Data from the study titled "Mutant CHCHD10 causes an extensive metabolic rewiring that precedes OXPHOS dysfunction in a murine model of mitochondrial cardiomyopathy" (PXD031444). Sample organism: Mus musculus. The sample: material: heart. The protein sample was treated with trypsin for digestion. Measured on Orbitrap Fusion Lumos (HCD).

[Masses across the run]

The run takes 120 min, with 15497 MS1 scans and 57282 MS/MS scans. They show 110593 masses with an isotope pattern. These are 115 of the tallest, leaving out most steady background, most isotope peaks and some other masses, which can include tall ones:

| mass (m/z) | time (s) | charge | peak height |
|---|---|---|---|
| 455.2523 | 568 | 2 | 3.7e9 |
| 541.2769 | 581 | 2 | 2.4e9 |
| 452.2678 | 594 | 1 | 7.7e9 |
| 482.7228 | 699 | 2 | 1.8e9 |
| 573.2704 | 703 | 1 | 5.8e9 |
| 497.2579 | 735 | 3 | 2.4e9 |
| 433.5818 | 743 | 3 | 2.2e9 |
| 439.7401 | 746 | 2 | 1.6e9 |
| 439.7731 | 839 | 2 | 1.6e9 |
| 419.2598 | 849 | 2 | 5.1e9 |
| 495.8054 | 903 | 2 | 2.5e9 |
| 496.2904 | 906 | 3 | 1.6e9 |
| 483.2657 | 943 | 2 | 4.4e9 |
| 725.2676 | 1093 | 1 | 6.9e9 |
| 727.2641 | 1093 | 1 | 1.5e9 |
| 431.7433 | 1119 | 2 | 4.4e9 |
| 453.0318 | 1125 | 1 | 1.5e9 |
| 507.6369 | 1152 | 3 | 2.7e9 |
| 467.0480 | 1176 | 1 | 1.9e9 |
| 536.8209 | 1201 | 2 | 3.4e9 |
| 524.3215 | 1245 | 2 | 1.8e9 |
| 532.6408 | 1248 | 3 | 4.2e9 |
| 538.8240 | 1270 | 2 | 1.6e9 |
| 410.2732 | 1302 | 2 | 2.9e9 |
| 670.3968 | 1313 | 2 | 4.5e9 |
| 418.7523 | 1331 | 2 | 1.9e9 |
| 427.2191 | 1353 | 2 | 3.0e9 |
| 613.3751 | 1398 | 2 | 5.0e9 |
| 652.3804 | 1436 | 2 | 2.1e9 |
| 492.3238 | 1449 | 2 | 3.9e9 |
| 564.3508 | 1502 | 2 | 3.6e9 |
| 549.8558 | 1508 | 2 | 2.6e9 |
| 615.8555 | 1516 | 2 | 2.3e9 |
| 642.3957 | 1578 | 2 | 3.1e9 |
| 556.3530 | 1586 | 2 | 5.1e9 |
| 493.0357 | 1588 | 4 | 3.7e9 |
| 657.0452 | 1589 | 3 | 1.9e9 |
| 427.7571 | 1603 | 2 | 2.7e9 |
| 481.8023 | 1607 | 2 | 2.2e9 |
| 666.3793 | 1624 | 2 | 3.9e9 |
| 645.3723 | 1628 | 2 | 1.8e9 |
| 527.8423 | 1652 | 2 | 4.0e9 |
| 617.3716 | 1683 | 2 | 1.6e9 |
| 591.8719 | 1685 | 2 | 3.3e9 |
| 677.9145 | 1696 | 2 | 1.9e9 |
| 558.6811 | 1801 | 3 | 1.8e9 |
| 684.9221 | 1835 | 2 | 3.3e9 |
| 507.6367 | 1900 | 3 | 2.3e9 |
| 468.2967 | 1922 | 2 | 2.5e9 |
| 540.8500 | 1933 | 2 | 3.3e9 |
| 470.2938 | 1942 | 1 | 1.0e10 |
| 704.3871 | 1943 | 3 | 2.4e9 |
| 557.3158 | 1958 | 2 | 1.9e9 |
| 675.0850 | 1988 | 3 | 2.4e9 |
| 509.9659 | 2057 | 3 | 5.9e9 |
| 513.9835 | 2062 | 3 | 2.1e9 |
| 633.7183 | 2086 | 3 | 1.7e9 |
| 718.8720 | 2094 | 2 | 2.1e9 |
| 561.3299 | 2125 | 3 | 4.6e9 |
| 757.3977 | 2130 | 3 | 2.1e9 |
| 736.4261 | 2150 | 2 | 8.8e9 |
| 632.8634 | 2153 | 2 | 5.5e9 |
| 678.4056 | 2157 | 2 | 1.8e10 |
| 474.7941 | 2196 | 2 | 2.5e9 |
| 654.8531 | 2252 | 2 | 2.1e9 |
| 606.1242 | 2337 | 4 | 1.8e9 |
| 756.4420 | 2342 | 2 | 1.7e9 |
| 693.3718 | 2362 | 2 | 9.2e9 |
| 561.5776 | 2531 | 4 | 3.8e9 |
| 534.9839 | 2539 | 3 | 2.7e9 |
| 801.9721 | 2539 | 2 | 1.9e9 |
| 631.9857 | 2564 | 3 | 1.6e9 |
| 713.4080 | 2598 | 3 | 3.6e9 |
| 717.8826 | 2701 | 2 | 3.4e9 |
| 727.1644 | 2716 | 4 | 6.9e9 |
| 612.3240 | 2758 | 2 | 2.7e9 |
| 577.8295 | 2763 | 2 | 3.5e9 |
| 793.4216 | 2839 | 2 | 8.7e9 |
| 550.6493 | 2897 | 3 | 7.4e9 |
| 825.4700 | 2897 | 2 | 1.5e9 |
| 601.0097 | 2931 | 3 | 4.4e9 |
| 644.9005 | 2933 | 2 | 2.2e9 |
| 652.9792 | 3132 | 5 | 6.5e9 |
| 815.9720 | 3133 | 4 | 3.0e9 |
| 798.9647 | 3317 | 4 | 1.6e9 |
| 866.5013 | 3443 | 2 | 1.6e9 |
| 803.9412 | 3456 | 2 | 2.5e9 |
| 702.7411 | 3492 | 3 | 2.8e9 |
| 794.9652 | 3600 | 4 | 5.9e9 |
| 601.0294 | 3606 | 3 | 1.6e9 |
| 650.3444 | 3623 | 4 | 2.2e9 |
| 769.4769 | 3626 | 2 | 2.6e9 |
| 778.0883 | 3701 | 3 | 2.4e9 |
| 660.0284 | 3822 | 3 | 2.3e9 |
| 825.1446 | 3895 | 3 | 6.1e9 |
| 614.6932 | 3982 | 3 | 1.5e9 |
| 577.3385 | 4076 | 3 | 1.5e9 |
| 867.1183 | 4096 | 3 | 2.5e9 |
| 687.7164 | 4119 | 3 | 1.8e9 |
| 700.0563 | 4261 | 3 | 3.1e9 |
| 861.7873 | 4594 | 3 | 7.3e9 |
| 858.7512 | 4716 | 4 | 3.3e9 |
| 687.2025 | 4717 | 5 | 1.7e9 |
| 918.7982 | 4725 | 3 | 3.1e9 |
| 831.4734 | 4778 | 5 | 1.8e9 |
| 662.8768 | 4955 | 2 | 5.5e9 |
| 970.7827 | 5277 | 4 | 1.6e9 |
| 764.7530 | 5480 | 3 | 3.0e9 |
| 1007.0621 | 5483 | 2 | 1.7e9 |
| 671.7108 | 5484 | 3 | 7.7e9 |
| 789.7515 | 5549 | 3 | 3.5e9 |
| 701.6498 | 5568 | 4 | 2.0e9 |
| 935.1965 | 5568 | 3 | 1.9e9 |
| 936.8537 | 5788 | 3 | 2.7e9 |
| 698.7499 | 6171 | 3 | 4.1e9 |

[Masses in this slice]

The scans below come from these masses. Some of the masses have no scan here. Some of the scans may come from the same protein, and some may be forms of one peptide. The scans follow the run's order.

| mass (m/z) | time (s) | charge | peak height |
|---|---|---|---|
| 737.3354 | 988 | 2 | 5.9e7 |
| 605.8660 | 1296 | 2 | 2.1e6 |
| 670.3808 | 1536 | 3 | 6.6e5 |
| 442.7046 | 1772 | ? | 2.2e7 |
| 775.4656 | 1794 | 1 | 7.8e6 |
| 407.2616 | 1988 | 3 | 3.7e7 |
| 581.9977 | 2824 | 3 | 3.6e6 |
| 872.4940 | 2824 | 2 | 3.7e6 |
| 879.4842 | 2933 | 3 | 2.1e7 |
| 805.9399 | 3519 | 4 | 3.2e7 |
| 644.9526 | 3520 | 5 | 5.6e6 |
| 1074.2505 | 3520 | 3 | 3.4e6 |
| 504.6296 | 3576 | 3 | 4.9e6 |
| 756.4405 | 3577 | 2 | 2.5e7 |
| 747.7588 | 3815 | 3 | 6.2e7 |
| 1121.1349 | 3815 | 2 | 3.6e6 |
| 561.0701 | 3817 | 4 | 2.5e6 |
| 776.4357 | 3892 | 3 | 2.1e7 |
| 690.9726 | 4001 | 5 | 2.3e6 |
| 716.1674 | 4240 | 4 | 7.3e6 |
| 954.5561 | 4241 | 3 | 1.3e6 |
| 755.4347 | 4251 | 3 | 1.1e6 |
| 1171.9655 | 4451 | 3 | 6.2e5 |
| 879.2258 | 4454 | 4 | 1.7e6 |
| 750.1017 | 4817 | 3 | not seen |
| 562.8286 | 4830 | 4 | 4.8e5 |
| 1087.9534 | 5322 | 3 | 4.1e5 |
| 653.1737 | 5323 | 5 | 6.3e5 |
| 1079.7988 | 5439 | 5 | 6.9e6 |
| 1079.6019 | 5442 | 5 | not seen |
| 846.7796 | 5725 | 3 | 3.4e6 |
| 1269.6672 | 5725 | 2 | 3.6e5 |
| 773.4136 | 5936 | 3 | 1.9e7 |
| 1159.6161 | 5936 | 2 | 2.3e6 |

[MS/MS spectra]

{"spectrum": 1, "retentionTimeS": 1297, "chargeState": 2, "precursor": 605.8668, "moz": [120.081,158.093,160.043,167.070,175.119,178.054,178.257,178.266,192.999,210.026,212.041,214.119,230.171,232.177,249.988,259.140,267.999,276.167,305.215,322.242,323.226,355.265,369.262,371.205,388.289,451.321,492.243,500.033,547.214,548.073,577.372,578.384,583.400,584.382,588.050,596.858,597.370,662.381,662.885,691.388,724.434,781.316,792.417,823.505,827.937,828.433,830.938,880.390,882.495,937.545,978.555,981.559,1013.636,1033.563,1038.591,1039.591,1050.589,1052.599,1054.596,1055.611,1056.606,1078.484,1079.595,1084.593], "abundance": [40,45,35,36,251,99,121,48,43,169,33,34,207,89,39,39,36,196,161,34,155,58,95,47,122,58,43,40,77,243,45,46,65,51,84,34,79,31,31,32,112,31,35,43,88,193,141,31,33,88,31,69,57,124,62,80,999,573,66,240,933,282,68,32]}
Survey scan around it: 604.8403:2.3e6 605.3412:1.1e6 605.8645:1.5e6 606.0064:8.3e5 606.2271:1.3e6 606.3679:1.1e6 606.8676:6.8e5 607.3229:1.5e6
Best hit: K[TMTpro]SGFVNVR
Match confidence: 75%
Also possible: [TMTpro]-KSGFVNVR - 5%
Same sequence; the site is what is uncertain.
Protein: Titin (Ttn, A2ASS6)
Interpreted peaks (top candidate):
175.119 y1
691.388 y6
577.372 b3
724.434 b4
823.505 b5
937.545 b6
158.093 y1-NH3
371.205 y3-NH3
596.858 p-H2O++
120.081 imm F
305.215 whole tag

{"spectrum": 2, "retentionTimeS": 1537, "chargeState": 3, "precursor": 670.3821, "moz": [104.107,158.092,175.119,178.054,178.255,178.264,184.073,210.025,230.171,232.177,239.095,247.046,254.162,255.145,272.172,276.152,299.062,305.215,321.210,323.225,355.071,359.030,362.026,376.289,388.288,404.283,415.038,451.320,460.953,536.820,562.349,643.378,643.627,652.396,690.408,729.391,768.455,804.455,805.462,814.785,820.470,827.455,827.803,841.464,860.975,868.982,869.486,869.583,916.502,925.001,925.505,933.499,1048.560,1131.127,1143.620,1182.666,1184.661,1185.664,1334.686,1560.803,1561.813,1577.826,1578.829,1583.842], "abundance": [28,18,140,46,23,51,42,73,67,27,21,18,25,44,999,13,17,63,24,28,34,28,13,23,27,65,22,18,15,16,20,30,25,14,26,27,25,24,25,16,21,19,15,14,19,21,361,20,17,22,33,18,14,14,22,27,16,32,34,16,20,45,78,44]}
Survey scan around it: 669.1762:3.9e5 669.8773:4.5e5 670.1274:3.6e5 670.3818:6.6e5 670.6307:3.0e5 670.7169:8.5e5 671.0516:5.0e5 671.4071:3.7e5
Best hit: [TMTpro]-VSAQNEK[TMTpro]GISDPR
Match confidence: 99%
Also possible: none in contention
Protein: Titin (Ttn, A2ASS6)
Interpreted peaks:
175.119 y1
272.172 y2
404.283 b1
562.349 b3
690.408 b4
804.455 b5
933.499 b6
768.455 b9++
869.486 b11++
158.092 y1-NH3
254.162 y2-H2O
255.145 y2-NH3
860.975 b11-NH3++
376.289 a1
305.215 whole tag

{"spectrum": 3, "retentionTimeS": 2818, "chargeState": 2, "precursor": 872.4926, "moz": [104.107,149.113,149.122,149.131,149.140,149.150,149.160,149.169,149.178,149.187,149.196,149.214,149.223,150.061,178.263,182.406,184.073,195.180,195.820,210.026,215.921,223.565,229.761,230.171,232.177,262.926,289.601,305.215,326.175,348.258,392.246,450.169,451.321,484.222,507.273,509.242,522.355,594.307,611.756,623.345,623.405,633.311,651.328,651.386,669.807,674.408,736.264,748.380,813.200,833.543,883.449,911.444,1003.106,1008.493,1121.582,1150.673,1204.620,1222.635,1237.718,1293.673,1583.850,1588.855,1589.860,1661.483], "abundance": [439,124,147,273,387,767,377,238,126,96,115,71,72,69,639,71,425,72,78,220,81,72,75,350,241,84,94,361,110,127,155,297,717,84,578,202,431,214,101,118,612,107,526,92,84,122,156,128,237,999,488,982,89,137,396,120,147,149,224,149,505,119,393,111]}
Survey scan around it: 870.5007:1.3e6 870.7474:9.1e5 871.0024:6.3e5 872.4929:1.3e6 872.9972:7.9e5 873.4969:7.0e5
Best hit: [TMTpro]-SDSGPYPLTAK[TMTpro]
Match confidence: 99%
Also possible: none in contention
Protein: Titin (Ttn, A2ASS6)
Interpreted peaks:
451.321 y1
522.355 y2
623.405 y3
833.543 y5
1150.673 y8
1237.718 y9
392.246 b1
507.273 b2
594.307 b3
651.328 b4
748.380 b5
911.444 b6
1008.493 b7
1121.582 b8
1222.635 b9
1293.673 b10
633.311 b4-H2O
1204.620 b9-H2O
883.449 a6
305.215 whole tag

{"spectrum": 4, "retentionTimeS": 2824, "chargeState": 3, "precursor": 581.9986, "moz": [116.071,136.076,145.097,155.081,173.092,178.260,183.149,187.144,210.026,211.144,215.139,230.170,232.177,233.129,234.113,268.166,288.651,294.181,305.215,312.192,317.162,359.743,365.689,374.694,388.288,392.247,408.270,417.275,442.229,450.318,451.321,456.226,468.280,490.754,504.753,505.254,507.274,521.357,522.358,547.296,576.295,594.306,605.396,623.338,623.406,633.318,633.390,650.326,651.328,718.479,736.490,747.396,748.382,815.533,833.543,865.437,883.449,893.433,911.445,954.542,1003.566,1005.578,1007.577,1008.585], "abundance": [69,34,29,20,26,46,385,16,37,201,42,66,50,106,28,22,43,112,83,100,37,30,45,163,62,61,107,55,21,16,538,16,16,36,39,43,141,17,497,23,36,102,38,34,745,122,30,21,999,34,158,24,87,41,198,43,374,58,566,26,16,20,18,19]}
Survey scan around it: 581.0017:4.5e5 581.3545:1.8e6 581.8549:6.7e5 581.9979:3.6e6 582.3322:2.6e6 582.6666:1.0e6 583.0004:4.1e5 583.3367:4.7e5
Same neutral mass as scan 3, at another charge and at about the same time. The peaks in common include that scan's b3, b4, b5, b6, y1, y2, y3 and y5.
Best hit: [TMTpro]-SDSGPYPLTAK[TMTpro]
Match confidence: 99%
Also possible: none in contention
Protein: Titin (Ttn, A2ASS6)
Interpreted peaks:
451.321 y1
522.358 y2
623.406 y3
736.490 y4
833.543 y5
417.275 y5++
392.247 b1
507.274 b2
594.306 b3
651.328 b4
748.382 b5
911.445 b6
605.396 y3-H2O
718.479 y4-H2O
359.743 y4-H2O++
815.533 y5-H2O
408.270 y5-H2O++
576.295 b3-H2O
633.318 b4-H2O
893.433 b6-H2O
883.449 a6
145.097 int(TA-CO)
155.081 int(GP)
173.092 int(TA)
183.149 int(PL-CO)
187.144 int(LT-CO)
211.144 int(PL)
215.139 int(LT)
294.181 int(PLT-H2O)
312.192 int(PLT)
136.076 imm Y
305.215 whole tag

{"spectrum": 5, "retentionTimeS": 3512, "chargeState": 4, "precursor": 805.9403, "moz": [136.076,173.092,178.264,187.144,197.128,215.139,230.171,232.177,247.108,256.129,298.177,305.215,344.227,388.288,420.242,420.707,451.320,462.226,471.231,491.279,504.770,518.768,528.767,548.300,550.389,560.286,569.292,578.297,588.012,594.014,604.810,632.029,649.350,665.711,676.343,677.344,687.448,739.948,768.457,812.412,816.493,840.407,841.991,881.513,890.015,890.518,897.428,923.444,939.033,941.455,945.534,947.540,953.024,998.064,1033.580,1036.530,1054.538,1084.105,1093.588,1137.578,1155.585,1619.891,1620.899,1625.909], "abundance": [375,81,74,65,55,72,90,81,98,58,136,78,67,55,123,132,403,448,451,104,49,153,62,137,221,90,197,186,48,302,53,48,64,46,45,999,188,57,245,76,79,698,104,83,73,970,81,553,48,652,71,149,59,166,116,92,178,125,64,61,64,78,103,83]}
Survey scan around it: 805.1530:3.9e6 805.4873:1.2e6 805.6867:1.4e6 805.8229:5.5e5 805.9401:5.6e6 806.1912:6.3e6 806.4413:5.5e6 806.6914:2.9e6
Best hit: [TMTpro]-DAGEYTITATNPFGTK[TMTpro]EEHVK[TMTpro]
Match confidence: 99%
Also possible: none in contention
Protein: Titin (Ttn, A2ASS6)
Interpreted peaks:
451.320 y1
550.389 y2
687.448 y3
344.227 y3++
816.493 y4
945.534 y5
739.948 y7++
768.457 y8++
841.991 y9++
890.518 y10++
594.014 y10+++
947.540 y11++
632.029 y11+++
998.064 y12++
665.711 y12+++
1033.580 y13++
1084.105 y14++
420.242 b1
491.279 b2
548.300 b3
677.344 b4
840.407 b5
941.455 b6
1054.538 b7
1155.585 b8
881.513 y10-H2O++
939.033 y11-NH3++
923.444 b6-H2O
1036.530 b7-H2O
1137.578 b8-H2O
649.350 a4
812.412 a5
173.092 int(TA)
187.144 int(TI-CO)
197.128 int(TI-H2O)
215.139 int(TI)
136.076 imm Y
305.215 whole tag

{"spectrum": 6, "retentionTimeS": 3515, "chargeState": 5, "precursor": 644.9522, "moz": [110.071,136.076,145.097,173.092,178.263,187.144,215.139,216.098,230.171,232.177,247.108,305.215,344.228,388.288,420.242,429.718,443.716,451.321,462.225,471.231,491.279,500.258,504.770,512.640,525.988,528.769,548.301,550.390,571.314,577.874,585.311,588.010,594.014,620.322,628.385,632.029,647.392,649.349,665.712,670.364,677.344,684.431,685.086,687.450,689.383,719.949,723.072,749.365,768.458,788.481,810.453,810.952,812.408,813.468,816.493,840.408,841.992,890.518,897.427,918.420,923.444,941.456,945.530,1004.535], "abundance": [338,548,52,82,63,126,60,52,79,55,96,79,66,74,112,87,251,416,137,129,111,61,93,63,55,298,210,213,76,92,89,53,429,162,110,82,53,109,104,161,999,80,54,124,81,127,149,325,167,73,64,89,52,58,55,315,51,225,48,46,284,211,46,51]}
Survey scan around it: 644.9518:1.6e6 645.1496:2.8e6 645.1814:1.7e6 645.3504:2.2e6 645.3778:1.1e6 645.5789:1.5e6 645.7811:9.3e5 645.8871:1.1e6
Same neutral mass as scan 5, in a different charge state and at about the same time. Recurring here: that scan's y4, y5, y8++, y9++, y10++, y10+++, y11+++ and y12+++.
Best hit: [TMTpro]-DAGEYTITATNPFGTK[TMTpro]EEHVK[TMTpro]
Match confidence: 99%
Also possible: none in contention
Protein: Titin (Ttn, A2ASS6)
Interpreted peaks:
451.321 y1
550.390 y2
687.450 y3
344.228 y3++
816.493 y4
945.530 y5
768.458 y8++
512.640 y8+++
841.992 y9++
890.518 y10++
594.014 y10+++
632.029 y11+++
665.712 y12+++
723.072 y14+++
420.242 b1
491.279 b2
548.301 b3
677.344 b4
840.408 b5
941.456 b6
923.444 b6-H2O
649.349 a4
812.408 a5
145.097 int(TA-CO)
173.092 int(TA)
187.144 int(TI-CO)
215.139 int(TI)
216.098 int(TN)
110.071 imm H
136.076 imm Y
305.215 whole tag

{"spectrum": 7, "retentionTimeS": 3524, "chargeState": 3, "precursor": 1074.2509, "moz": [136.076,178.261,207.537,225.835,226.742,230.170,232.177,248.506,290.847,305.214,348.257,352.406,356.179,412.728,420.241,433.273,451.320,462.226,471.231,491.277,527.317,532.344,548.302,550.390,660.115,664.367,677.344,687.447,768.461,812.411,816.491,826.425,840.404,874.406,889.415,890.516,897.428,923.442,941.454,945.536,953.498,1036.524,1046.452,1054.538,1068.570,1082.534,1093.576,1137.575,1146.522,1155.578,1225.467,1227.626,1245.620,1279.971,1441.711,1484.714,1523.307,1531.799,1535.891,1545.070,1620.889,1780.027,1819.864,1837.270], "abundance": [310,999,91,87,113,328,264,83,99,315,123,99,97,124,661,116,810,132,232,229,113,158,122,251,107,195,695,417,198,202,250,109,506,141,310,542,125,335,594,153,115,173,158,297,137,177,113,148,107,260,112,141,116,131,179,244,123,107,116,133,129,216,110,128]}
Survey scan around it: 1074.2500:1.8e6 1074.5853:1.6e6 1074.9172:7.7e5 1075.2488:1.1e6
The same neutral mass as scan 5, at another charge and at about the same time. Recurring here: that scan's b8, y1, y2, y3, y4, y5, y8++ and y10++.
Best hit: [TMTpro]-DAGEYTITATNPFGTK[TMTpro]EEHVK[TMTpro]
Match confidence: 99%
Also possible: none in contention
Protein: Titin (Ttn, A2ASS6)
Interpreted peaks:
451.320 y1
550.390 y2
687.447 y3
816.491 y4
945.536 y5
1535.891 y8
768.461 y8++
1780.027 y10
890.516 y10++
420.241 b1
491.277 b2
548.302 b3
677.344 b4
840.404 b5
941.454 b6
1054.538 b7
1155.578 b8
1441.711 b11
923.442 b6-H2O
1036.524 b7-H2O
1137.575 b8-H2O
812.411 a5
1068.570 p-NH3+++
136.076 imm Y
305.214 whole tag

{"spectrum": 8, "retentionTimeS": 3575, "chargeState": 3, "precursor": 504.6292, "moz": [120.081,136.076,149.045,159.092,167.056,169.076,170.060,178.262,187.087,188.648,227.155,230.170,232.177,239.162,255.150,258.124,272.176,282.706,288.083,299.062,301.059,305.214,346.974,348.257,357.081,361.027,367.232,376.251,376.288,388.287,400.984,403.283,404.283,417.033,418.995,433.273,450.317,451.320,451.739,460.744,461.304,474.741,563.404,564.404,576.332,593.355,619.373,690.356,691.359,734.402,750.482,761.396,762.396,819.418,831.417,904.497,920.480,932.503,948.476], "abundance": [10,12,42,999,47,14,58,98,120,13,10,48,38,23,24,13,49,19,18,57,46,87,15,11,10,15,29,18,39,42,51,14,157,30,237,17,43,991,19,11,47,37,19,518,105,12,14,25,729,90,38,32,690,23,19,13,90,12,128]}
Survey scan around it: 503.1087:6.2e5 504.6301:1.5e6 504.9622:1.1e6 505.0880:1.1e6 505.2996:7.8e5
Best hit: [TMTpro]-VGDDAWIK[TMTpro]
Match confidence: 99%
Also possible: none in contention
Protein: Titin (Ttn, A2ASS6)
Interpreted peaks:
451.320 y1
564.404 y2
282.706 y2++
750.482 y3
404.283 b1
461.304 b2
576.332 b3
691.359 b4
762.396 b5
948.476 b6
367.232 y3-NH3++
376.288 a1
734.402 a5
920.480 a6
258.124 int(AW)
288.083 int(GDD)
159.092 imm W
305.214 whole tag

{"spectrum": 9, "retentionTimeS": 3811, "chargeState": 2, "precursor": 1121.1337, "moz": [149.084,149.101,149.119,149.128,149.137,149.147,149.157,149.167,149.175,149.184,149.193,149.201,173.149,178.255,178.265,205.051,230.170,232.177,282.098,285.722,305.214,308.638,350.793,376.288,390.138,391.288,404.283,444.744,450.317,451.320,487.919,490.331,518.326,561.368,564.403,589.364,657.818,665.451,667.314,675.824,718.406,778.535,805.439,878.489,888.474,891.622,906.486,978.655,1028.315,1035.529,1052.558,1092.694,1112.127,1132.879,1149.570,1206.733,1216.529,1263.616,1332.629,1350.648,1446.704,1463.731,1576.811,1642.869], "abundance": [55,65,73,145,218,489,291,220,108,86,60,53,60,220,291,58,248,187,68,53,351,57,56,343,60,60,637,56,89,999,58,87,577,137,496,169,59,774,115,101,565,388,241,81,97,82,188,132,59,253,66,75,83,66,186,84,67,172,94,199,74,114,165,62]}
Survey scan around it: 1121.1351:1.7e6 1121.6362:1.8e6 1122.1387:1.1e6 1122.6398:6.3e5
Best hit: [TMTpro]-VNAESTENNSLLTIK[TMTpro]
Match confidence: 99%
Also possible: none in contention
Protein: Titin (Ttn, A2ASS6)
Interpreted peaks:
451.320 y1
564.403 y2
665.451 y3
778.535 y4
891.622 y5
978.655 y6
1092.694 y7
1206.733 y8
404.283 b1
518.326 b2
589.364 b3
718.406 b4
805.439 b5
906.486 b6
1035.529 b7
1149.570 b8
1263.616 b9
1350.648 b10
1463.731 b11
1576.811 b12
888.474 b6-H2O
1332.629 b10-H2O
1446.704 b11-NH3
376.288 a1
490.331 a2
561.368 a3
878.489 a6
1112.127 p-H2O++
305.214 whole tag

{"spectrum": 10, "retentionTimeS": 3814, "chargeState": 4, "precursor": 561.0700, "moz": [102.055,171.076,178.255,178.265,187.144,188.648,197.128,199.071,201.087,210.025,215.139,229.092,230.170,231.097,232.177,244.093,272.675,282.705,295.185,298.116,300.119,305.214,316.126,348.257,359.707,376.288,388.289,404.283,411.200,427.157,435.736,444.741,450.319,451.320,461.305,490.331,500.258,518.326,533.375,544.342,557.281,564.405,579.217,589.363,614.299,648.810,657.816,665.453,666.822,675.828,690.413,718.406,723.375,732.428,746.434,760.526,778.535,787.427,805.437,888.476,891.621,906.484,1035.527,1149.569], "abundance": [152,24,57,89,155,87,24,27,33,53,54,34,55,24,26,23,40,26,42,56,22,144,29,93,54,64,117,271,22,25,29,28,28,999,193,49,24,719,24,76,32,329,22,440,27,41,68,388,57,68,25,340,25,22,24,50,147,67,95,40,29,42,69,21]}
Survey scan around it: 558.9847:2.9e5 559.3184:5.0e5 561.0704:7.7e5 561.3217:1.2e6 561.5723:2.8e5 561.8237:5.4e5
The same neutral mass as scan 9, in a different charge state and at about the same time. Shared peaks include that scan's b6, b7, b8, y1, y2, y3, y4 and y5.
Best hit: [TMTpro]-VNAESTENNSLLTIK[TMTpro]
Match confidence: 99%
Also possible: none in contention
Protein: Titin (Ttn, A2ASS6)
Interpreted peaks:
451.320 y1
564.405 y2
282.705 y2++
665.453 y3
778.535 y4
891.621 y5
404.283 b1
518.326 b2
589.363 b3
718.406 b4
805.437 b5
906.484 b6
1035.527 b7
1149.569 b8
760.526 y4-H2O
787.427 b5-H2O
888.476 b6-H2O
376.288 a1
490.331 a2
690.413 a4
187.144 int(LT-CO)
197.128 int(LT-H2O)
201.087 int(AE)
215.139 int(LT)
229.092 int(NN)
231.097 int(TE)
244.093 int(EN)
298.116 int(NNS-H2O)
316.126 int(NNS)
102.055 imm E
305.214 whole tag

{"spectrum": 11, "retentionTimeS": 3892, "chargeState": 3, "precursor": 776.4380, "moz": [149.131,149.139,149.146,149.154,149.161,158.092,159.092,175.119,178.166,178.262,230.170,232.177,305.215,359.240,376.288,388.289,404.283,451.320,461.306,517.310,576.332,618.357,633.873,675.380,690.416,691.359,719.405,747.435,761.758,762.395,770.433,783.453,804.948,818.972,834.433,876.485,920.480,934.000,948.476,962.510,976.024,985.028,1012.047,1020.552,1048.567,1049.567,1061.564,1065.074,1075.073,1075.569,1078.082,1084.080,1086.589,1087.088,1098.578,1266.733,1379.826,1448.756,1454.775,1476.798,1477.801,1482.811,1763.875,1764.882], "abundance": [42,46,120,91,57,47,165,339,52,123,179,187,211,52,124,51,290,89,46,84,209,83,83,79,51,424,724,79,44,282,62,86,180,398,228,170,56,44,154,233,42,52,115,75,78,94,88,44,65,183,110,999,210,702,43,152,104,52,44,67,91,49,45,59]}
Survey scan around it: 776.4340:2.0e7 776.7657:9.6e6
Against scan 8, this peptide measures about 815.43 Da heavier. Shared peaks include scan 8's b1, b2, b3, b4, b5 and b6. Moved by the same mass, divided by the ion's charge: that scan's y1 to 1266.733 (y9 here), y2 to 1379.826 (y10 here), y2++ to 690.416 (y10++ here).
Best hit: [TMTpro]-VGDDAWIK[TMTpro]DTTGTALR
Match confidence: 99%
Also possible: none in contention
Protein: Titin (Ttn, A2ASS6)
Interpreted peaks:
175.119 y1
359.240 y3
517.310 y5
618.357 y6
719.405 y7
834.433 y8
1266.733 y9
633.873 y9++
1379.826 y10
690.416 y10++
783.453 y11++
818.972 y12++
876.485 y13++
934.000 y14++
962.510 y15++
404.283 b1
461.306 b2
576.332 b3
691.359 b4
762.395 b5
948.476 b6
1061.564 b7
747.435 b8++
804.948 b9++
985.028 b13++
1020.552 b14++
158.092 y1-NH3
976.024 b13-H2O++
376.288 a1
920.480 a6
770.433 p-H2O+++
159.092 imm W
305.215 whole tag

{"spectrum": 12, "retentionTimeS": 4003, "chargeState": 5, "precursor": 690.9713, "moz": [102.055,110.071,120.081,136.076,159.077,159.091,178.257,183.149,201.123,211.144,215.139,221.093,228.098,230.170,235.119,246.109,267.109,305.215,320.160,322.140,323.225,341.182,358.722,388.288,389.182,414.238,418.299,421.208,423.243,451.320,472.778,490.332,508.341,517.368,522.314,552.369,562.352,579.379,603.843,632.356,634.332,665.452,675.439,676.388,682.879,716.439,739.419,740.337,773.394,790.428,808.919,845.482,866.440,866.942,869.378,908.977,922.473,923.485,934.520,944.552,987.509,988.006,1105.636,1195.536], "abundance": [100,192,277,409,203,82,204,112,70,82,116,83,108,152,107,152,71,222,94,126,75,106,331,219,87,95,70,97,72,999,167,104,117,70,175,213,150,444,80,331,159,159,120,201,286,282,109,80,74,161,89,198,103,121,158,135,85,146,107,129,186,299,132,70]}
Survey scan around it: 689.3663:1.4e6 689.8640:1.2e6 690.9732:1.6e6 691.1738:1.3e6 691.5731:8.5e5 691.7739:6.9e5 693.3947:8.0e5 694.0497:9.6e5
Best hit: SASLAWGK[TMTpro]PHYDGGLEITGYVVEHQK[TMTpro]
Match confidence: 99%
Also possible: none in contention
Protein: Titin (Ttn, A2ASS6)
Interpreted peaks:
451.320 y1
579.379 y2
716.439 y3
358.722 y3++
845.482 y4
423.243 y4++
944.552 y5
472.778 y5++
522.314 y6++
603.843 y7++
632.356 y8++
682.879 y9++
739.419 y10++
159.077 b2
246.109 b3
1105.636 b8
866.440 b14++
987.509 b16++
562.352 y2-NH3
414.238 y4-H2O++
228.098 b3-H2O
341.182 b4-H2O
201.123 int(SL)
215.139 int(IT)
221.093 int(GY)
235.119 int(PH)
267.109 int(EH)
320.160 int(GYV)
322.140 int(TGY)
421.208 int(TGYV)
490.332 int(GK[TMTpro])
102.055 imm E
110.071 imm H
136.076 imm Y
159.091 imm W
305.215 whole tag
866.942 b14++ M+1
988.006 b16++ M+1

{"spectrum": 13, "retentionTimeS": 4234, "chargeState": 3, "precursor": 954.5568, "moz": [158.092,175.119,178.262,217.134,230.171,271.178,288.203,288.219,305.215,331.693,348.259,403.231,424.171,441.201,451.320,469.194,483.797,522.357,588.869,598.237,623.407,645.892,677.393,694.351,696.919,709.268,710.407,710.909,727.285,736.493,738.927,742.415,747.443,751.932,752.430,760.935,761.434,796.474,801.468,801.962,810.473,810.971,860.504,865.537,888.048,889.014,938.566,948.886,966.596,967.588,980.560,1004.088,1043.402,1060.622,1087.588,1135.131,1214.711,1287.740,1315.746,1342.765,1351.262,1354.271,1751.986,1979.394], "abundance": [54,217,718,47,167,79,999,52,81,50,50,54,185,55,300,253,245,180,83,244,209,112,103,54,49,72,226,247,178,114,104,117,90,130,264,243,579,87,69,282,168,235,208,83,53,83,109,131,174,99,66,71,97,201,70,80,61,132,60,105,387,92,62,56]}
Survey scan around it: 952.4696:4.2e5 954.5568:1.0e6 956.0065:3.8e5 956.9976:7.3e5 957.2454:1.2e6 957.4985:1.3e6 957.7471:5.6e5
Best hit: [TMTpro]-ESRPVIVK[TMTpro]EQTMLPELDLR
Match confidence: 99%
Also possible: none in contention
Protein: Titin (Ttn, A2ASS6)
Interpreted peaks:
175.119 y1
288.203 y2
403.231 y3
742.415 y6
1087.588 y9
889.014 y12++
1214.711 y18++
677.393 b3
888.048 b10++
938.566 b11++
1004.088 b12++
1060.622 b13++
1287.740 b17++
158.092 y1-NH3
271.178 y2-NH3
948.886 p-NH3+++
305.215 whole tag

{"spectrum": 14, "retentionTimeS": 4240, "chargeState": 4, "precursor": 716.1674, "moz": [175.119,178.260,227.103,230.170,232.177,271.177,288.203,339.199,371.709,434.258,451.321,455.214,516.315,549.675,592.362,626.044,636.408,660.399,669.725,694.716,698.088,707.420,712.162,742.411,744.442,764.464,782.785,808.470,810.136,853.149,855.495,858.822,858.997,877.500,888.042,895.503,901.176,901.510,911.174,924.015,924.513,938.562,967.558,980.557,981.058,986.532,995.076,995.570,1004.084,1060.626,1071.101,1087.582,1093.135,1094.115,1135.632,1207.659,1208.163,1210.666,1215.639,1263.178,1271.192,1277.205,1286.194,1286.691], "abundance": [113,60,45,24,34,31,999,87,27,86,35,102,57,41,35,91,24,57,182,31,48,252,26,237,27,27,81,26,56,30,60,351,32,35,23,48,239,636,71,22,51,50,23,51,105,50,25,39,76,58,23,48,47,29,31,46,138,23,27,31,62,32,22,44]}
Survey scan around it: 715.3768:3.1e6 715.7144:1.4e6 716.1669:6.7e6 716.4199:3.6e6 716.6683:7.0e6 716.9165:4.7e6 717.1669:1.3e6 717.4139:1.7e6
Same neutral mass as scan 13, in a different charge state and at about the same time. Recurring here: scan 13's b10++, b11++, b12++, b13++, y1, y2, y6 and y9.
Best hit: [TMTpro]-ESRPVIVK[TMTpro]EQTMLPELDLR
Match confidence: 99%
Also possible: none in contention
Protein: Titin (Ttn, A2ASS6)
Interpreted peaks:
175.119 y1
288.203 y2
516.315 y4
742.411 y6
371.709 y6++
855.495 y7
986.532 y8
1087.582 y9
1215.639 y10
995.076 y14++
1093.135 y16++
810.136 y18+++
434.258 b1
339.199 b3++
549.675 b9+++
888.042 b10++
592.362 b10+++
938.562 b11++
626.044 b11+++
1004.084 b12++
669.725 b12+++
1060.626 b13++
707.420 b13+++
782.785 b15+++
858.822 b17+++
271.177 y2-NH3
995.570 b12-NH3++
227.103 int(PE)
455.214 int(PELD)

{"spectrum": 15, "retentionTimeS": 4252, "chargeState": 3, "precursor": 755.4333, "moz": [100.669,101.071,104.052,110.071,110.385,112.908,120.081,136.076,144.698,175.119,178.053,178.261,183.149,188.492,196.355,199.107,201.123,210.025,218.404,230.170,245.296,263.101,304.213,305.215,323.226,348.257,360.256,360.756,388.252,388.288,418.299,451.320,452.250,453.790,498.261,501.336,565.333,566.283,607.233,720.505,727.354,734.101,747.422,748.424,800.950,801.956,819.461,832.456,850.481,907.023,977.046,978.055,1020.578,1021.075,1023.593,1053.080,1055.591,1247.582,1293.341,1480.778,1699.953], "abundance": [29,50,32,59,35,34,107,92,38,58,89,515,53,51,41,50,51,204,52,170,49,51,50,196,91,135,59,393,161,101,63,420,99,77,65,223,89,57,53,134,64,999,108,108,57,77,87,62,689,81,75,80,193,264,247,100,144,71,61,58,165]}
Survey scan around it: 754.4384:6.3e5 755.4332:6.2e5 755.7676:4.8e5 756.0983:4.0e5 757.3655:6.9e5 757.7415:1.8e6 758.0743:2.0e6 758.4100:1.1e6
Best hit: [TMTpro]-M[Oxidation]LPPEIELDADLRK[TMTpro]
Match confidence: 99%
Also possible: none in contention
Protein: Titin (Ttn, A2ASS6)
Interpreted peaks:
451.320 y1
304.213 y2++
720.505 y3
360.756 y3++
453.790 y5++
801.956 y11++
1699.953 y12
850.481 y12++
907.023 y13++
452.250 b1
565.333 b2
501.336 b2-CH4SO
1480.778 b11-CH4SO
734.101 p-CH4SO+++
566.283 int(PPEIE)
104.052 imm M
305.215 whole tag

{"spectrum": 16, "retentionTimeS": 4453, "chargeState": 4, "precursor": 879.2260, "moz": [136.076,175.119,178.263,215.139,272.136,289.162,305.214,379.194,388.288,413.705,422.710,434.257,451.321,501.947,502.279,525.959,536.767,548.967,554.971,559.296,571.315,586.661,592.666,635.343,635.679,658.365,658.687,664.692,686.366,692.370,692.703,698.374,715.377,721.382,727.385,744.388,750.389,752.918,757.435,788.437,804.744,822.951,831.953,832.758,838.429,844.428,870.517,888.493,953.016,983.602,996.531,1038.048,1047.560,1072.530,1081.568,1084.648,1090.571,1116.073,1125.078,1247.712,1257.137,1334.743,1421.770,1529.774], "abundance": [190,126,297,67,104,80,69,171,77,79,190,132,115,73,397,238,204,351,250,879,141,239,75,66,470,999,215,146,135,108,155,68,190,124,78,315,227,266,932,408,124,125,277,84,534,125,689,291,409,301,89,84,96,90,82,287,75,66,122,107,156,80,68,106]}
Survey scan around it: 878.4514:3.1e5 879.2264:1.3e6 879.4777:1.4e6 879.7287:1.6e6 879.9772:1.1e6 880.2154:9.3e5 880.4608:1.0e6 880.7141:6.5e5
Best hit: [TMTpro]-EHGESLDK[TMTpro]ASIESTSSYTLLVVGNVNR
Match confidence: 99%
Also possible: none in contention
Protein: Titin (Ttn, A2ASS6)
Interpreted peaks:
175.119 y1
289.162 y2
502.279 y4
559.296 y5
658.365 y6
757.435 y7
870.517 y8
983.602 y9
1084.648 y10
1247.712 y11
1334.743 y12
1421.770 y13
434.257 b1
571.315 b2
379.194 b4++
422.710 b5++
1072.530 b7
536.767 b7++
752.918 b8++
788.437 b9++
525.959 b9+++
831.953 b10++
554.971 b10+++
888.493 b11++
592.666 b11+++
953.016 b12++
635.679 b12+++
996.531 b13++
664.692 b13+++
698.374 b14+++
1090.571 b15++
727.385 b15+++
272.136 y2-NH3
413.705 b5-H2O++
822.951 b10-H2O++
1038.048 b14-H2O++
1081.568 b15-H2O++
1125.078 b16-H2O++
1257.137 b18-H2O++
215.139 int(TL)
136.076 imm Y
305.214 whole tag

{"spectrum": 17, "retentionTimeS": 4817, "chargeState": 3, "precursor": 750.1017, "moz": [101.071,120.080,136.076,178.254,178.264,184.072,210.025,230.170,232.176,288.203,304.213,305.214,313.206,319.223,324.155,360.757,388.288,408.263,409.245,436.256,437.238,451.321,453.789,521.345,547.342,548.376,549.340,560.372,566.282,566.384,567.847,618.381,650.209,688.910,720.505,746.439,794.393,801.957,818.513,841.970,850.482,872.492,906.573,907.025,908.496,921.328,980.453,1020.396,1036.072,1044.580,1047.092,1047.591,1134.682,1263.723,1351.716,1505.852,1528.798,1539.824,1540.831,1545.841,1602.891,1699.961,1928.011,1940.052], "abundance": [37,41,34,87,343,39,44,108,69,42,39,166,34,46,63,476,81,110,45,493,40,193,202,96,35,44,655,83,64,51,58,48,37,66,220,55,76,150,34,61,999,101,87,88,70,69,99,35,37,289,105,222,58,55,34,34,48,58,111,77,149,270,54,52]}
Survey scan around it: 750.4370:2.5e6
Compared with scan 15, the neutral mass is about 15.99 Da lighter. The peaks in common include that scan's y2++, y3, y3++, y5++, y11++, y12, y12++ and y13++. Moved by the same mass: scan 15's b1 to 436.256, b2 to 549.340.
Best hit: [TMTpro]-MLPPEIELDADLRK[TMTpro]
Match confidence: 99%
Also possible: none in contention
Protein: Titin (Ttn, A2ASS6)
Interpreted peaks:
451.321 y1
304.213 y2++
720.505 y3
360.757 y3++
906.573 y5
453.789 y5++
1134.682 y7
567.847 y7++
1263.723 y8
688.910 y9++
1505.852 y10
1602.891 y11
801.957 y11++
1699.961 y12
850.482 y12++
907.025 y13++
436.256 b1
549.340 b2
872.492 b5
1528.798 b11
818.513 y4-NH3
841.970 y12-NH3++
408.263 a1
521.345 a2
324.155 int(PPE)
437.238 int(LPPE)
566.282 int(PPEIE)
305.214 whole tag

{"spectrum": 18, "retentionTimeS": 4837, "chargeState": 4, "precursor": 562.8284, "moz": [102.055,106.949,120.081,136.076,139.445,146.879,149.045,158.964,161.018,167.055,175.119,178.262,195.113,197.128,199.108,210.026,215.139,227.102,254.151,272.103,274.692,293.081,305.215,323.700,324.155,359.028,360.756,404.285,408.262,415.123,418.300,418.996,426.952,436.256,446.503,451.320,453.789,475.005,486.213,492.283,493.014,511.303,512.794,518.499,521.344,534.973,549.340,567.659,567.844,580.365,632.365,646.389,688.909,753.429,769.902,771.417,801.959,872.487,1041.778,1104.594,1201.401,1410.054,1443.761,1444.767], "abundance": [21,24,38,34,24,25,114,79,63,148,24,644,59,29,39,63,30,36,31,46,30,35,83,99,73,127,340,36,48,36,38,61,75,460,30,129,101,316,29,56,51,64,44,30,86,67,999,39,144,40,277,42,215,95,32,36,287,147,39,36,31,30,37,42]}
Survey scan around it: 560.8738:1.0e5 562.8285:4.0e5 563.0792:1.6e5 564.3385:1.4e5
The same neutral mass as scan 17, at another charge and at about the same time. Recurring here: that scan's b2, b5, y1, y3++, y5++, y7++, y9++ and y11++.
Best hit: [TMTpro]-MLPPEIELDADLRK[TMTpro]
Match confidence: 99%
Also possible: none in contention
Protein: Titin (Ttn, A2ASS6)
Interpreted peaks:
451.320 y1
360.756 y3++
453.789 y5++
511.303 y6++
567.844 y7++
632.365 y8++
688.909 y9++
753.429 y10++
801.959 y11++
534.973 y11+++
436.256 b1
549.340 b2
646.389 b3
872.487 b5
408.262 a1
521.344 a2
195.113 int(PP)
199.108 int(PE-CO)
227.102 int(PE)
324.155 int(PPE)
102.055 imm E
305.215 whole tag

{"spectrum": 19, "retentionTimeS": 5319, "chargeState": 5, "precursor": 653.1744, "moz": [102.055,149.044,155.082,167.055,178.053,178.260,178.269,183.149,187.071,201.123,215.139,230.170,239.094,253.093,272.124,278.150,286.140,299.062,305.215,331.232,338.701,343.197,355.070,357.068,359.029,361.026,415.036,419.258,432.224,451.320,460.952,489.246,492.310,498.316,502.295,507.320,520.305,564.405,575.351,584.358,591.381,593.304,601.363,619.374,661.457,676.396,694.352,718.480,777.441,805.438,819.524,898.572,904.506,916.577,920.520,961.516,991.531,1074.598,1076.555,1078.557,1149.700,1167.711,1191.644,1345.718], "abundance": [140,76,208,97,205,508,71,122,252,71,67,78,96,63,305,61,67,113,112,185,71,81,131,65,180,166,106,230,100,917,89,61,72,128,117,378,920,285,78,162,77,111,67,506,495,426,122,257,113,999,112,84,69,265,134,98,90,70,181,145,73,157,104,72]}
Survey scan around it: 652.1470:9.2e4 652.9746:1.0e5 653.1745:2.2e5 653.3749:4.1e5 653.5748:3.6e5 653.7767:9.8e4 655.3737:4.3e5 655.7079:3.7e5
Best hit: [TMTpro]-NTVGEVGDVITIQVHDIPGPPTGPIK[TMTpro]
Match confidence: 99%
Also possible: none in contention
Protein: Titin (Ttn, A2ASS6)
Interpreted peaks:
451.320 y1
564.405 y2
661.457 y3
331.232 y3++
718.480 y4
819.524 y5
916.577 y6
507.320 y7++
1167.711 y9
584.358 y9++
419.258 b1
520.305 b2
619.374 b3
676.396 b4
805.438 b5
904.506 b6
1076.555 b8
991.531 b16++
898.572 y6-H2O
498.316 y7-H2O++
1149.700 y9-H2O
575.351 y9-H2O++
502.295 b2-H2O
601.363 b3-H2O
492.310 a2
591.381 a3
777.441 a5
155.082 int(PG)
187.071 int(GE)
201.123 int(TV)
215.139 int(IT)
253.093 int(HD)
272.124 int(VGD)
286.140 int(VGE)
343.197 int(TIQ)
102.055 imm E
305.215 whole tag

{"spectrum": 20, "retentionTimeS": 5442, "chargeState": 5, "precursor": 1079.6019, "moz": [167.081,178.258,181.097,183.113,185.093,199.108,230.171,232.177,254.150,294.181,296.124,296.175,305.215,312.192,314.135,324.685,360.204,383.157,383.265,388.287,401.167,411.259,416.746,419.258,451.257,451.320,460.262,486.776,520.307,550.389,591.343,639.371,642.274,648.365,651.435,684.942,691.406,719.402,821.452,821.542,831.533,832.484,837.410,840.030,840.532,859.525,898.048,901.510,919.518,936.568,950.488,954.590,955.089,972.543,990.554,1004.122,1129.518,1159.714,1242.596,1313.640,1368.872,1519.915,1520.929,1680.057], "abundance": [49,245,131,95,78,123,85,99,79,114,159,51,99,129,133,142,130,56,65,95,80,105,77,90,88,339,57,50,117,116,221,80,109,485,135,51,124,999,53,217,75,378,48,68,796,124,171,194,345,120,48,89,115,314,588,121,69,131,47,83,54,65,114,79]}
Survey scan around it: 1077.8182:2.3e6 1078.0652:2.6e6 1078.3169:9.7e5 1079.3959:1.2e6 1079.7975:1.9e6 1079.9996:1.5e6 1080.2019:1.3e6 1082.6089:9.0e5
Best hit: [TMTpro]-NTAGAISAPSESTGTIIC[Carbamidomethyl]K[TMTpro]DEYEAPTIVLDPTIK[TMTpro]DGLTVK[TMTpro] via the M+1 peak
Match confidence: 90%
Also possible: none in contention
Protein: Titin (Ttn, A2ASS6)
Interpreted peaks:
451.320 y1
550.389 y2
651.435 y3
821.542 y5
936.568 y6
1368.872 y7
684.942 y7++
1680.057 y10
840.532 y10++
898.048 y11++
954.590 y12++
1004.122 y13++
1159.714 y16++
419.258 b1
520.307 b2
591.343 b3
648.365 b4
719.402 b5
832.484 b6
919.518 b7
990.554 b8
831.533 y10-H2O++
901.510 b7-H2O
972.543 b8-H2O
691.406 a5
167.081 int(PS-H2O)
181.097 int(PT-H2O)
185.093 int(PS)
199.108 int(PT)
294.181 int(PTI-H2O)
296.124 int(PSE-H2O)
312.192 int(PTI)
314.135 int(PSE)
401.167 int(PSES)
411.259 int(PTIV)
639.371 int(PTIVLD)
821.452 int(IC[Carbamidomethyl]K[TMTpro]D)
837.410 int(C[Carbamidomethyl]K[TMTpro]DE)
859.525 int(PTIK[TMTpro]D)
305.215 whole tag
955.089 y12++ M+1

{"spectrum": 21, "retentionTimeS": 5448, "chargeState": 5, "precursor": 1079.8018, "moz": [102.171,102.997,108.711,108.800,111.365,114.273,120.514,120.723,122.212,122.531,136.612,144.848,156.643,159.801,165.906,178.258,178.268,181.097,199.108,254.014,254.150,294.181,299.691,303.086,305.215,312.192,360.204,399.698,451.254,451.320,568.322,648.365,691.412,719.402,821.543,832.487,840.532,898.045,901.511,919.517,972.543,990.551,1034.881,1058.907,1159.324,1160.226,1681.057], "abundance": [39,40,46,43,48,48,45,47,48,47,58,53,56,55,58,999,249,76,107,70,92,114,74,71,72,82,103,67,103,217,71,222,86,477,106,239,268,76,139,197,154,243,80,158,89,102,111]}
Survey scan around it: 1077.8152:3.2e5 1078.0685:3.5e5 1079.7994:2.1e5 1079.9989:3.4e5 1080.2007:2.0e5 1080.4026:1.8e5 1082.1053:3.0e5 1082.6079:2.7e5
Best hit: [TMTpro]-NTAGAISAPSESTGTIIC[Carbamidomethyl]K[TMTpro]DEYEAPTIVLDPTIK[TMTpro]DGLTVK[TMTpro] via the M+2 peak
Match confidence: 60%
Also possible: none in contention
Protein: Titin (Ttn, A2ASS6), if the peptide is right
Interpreted peaks:
451.320 y1
821.543 y5
840.532 y10++
898.045 y11++
648.365 b4
719.402 b5
832.487 b6
919.517 b7
990.551 b8
901.511 b7-H2O
972.543 b8-H2O
294.181 int(PTI-H2O)
312.192 int(PTI)
305.215 whole tag

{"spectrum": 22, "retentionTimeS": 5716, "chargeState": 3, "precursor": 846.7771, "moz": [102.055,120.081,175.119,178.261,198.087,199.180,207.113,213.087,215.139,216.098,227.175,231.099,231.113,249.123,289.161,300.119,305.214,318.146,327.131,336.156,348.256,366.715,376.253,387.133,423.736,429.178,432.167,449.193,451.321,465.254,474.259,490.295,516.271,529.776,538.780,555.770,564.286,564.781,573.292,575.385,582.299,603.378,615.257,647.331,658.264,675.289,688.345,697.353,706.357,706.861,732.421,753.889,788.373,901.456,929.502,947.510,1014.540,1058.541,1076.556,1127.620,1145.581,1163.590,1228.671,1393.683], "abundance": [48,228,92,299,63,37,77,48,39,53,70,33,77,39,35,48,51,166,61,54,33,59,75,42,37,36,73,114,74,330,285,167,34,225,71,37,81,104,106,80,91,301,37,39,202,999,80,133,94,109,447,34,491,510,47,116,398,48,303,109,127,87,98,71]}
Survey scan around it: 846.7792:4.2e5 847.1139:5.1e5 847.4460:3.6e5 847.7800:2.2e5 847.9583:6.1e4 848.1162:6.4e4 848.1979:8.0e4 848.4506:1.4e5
Best hit: [TMTpro]-ANIENTESFTLLIIPEC[Carbamidomethyl]NR
Match confidence: 99%
Also possible: none in contention
Protein: Titin (Ttn, A2ASS6)
Interpreted peaks:
175.119 y1
289.161 y2
449.193 y3
675.289 y5
788.373 y6
901.456 y7
1014.540 y8
1127.620 y9
1228.671 y10
376.253 b1
490.295 b2
603.378 b3
732.421 b4
947.510 b6
1076.556 b7
1163.590 b8
432.167 y3-NH3
658.264 y5-NH3
929.502 b6-H2O
1058.541 b7-H2O
1145.581 b8-H2O
1393.683 b10-H2O
348.256 a1
575.385 a3
198.087 int(NT-H2O)
199.180 int(LL-CO)
213.087 int(TE-H2O)
215.139 int(TL)
216.098 int(NT)
227.175 int(LL)
231.099 int(TE)
231.113 int(FT-H2O)
249.123 int(FT)
318.146 int(SFT-H2O)
336.156 int(SFT)
387.133 int(PEC[Carbamidomethyl])
102.055 imm E
120.081 imm F
305.214 whole tag

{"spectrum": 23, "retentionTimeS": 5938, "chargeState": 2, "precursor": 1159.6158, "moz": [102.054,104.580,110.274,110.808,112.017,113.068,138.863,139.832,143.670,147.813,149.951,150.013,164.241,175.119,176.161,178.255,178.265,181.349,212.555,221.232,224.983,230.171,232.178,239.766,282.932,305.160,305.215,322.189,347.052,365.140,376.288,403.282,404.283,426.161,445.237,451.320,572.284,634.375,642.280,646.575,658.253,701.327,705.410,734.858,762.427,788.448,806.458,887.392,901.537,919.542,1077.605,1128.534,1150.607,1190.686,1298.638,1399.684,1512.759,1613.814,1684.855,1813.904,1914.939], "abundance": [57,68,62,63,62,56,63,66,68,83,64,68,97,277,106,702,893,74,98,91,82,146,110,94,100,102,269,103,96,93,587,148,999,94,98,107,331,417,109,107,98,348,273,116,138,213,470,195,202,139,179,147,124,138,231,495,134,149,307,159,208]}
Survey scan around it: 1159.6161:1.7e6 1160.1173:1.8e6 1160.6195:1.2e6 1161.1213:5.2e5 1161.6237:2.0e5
Best hit: [TMTpro]-VTEATITGLIQGEEYSFR
Match confidence: 99%
Also possible: none in contention
Protein: Titin (Ttn, A2ASS6)
Interpreted peaks:
175.119 y1
322.189 y2
572.284 y4
701.327 y5
887.392 y7
1128.534 y9
1298.638 y11
1399.684 y12
1512.759 y13
1613.814 y14
1684.855 y15
1813.904 y16
1914.939 y17
404.283 b1
634.375 b3
705.410 b4
806.458 b5
919.542 b6
1077.605 b8
1190.686 b9
305.160 y2-NH3
788.448 b5-H2O
901.537 b6-H2O
376.288 a1
1150.607 p-H2O++
102.054 imm E
305.215 whole tag

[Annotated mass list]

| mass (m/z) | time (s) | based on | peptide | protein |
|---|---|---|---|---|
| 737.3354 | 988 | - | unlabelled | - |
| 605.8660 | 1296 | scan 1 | K[TMTpro]SGFVNVR (site uncertain) | Ttn |
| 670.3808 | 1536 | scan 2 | [TMTpro]-VSAQNEK[TMTpro]GISDPR | Ttn |
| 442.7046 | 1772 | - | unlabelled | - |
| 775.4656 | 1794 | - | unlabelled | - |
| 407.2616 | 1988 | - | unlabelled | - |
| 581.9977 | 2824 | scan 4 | [TMTpro]-SDSGPYPLTAK[TMTpro] | Ttn |
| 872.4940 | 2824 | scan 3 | [TMTpro]-SDSGPYPLTAK[TMTpro] | Ttn |
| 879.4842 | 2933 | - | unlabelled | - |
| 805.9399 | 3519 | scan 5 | [TMTpro]-DAGEYTITATNPFGTK[TMTpro]EEHVK[TMTpro] | Ttn |
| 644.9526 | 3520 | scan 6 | [TMTpro]-DAGEYTITATNPFGTK[TMTpro]EEHVK[TMTpro] | Ttn |
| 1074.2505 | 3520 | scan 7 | [TMTpro]-DAGEYTITATNPFGTK[TMTpro]EEHVK[TMTpro] | Ttn |
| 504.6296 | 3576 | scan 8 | [TMTpro]-VGDDAWIK[TMTpro] | Ttn |
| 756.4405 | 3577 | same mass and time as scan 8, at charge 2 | [TMTpro]-VGDDAWIK[TMTpro] | Ttn |
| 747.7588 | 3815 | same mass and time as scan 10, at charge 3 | [TMTpro]-VNAESTENNSLLTIK[TMTpro] | Ttn |
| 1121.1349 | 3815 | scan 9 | [TMTpro]-VNAESTENNSLLTIK[TMTpro] | Ttn |
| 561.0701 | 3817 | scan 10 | [TMTpro]-VNAESTENNSLLTIK[TMTpro] | Ttn |
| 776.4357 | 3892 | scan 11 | [TMTpro]-VGDDAWIK[TMTpro]DTTGTALR | Ttn |
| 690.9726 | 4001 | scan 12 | SASLAWGK[TMTpro]PHYDGGLEITGYVVEHQK[TMTpro] | Ttn |
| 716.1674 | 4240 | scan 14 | [TMTpro]-ESRPVIVK[TMTpro]EQTMLPELDLR | Ttn |
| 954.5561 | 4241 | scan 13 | [TMTpro]-ESRPVIVK[TMTpro]EQTMLPELDLR | Ttn |
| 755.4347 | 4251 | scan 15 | [TMTpro]-M[Oxidation]LPPEIELDADLRK[TMTpro] | Ttn |
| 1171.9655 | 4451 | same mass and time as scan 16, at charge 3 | [TMTpro]-EHGESLDK[TMTpro]ASIESTSSYTLLVVGNVNR | Ttn |
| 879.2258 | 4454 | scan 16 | [TMTpro]-EHGESLDK[TMTpro]ASIESTSSYTLLVVGNVNR | Ttn |
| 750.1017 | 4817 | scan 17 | [TMTpro]-MLPPEIELDADLRK[TMTpro] | Ttn |
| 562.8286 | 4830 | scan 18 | [TMTpro]-MLPPEIELDADLRK[TMTpro] | Ttn |
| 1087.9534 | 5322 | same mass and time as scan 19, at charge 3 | [TMTpro]-NTVGEVGDVITIQVHDIPGPPTGPIK[TMTpro] | Ttn |
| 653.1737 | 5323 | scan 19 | [TMTpro]-NTVGEVGDVITIQVHDIPGPPTGPIK[TMTpro] | Ttn |
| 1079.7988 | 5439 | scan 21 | [TMTpro]-NTAGAISAPSESTGTIIC[Carbamidomethyl]K[TMTpro]DEYEAPTIVLDPTIK[TMTpro]DGLTVK[TMTpro] via the M+2 peak (uncertain) | Ttn, if the peptide is right |
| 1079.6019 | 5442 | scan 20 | [TMTpro]-NTAGAISAPSESTGTIIC[Carbamidomethyl]K[TMTpro]DEYEAPTIVLDPTIK[TMTpro]DGLTVK[TMTpro] via the M+1 peak | Ttn |
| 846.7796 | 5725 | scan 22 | [TMTpro]-ANIENTESFTLLIIPEC[Carbamidomethyl]NR | Ttn |
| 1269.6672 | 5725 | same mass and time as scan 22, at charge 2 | [TMTpro]-ANIENTESFTLLIIPEC[Carbamidomethyl]NR | Ttn |
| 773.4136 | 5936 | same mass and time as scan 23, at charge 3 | [TMTpro]-VTEATITGLIQGEEYSFR | Ttn |
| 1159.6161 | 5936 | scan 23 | [TMTpro]-VTEATITGLIQGEEYSFR | Ttn |

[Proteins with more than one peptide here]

- Scans 1, 2, 3, 4, 5, 6, 7, 8, 9, 10, 11, 12, 13, 14, 15, 16, 17, 18, 19, 20, 22 and 23: 15 peptides of Titin (Ttn, A2ASS6). These scans cover residues 22141-22180, 22235-22255, 22477-22518, 22610-22628, 22645-22652, 22839-22857, 22920-22956, 23644-23657, 23686-23712, 23892-23922 and 23983-23997 of its 35213 residues. Scan 21 may belong here too.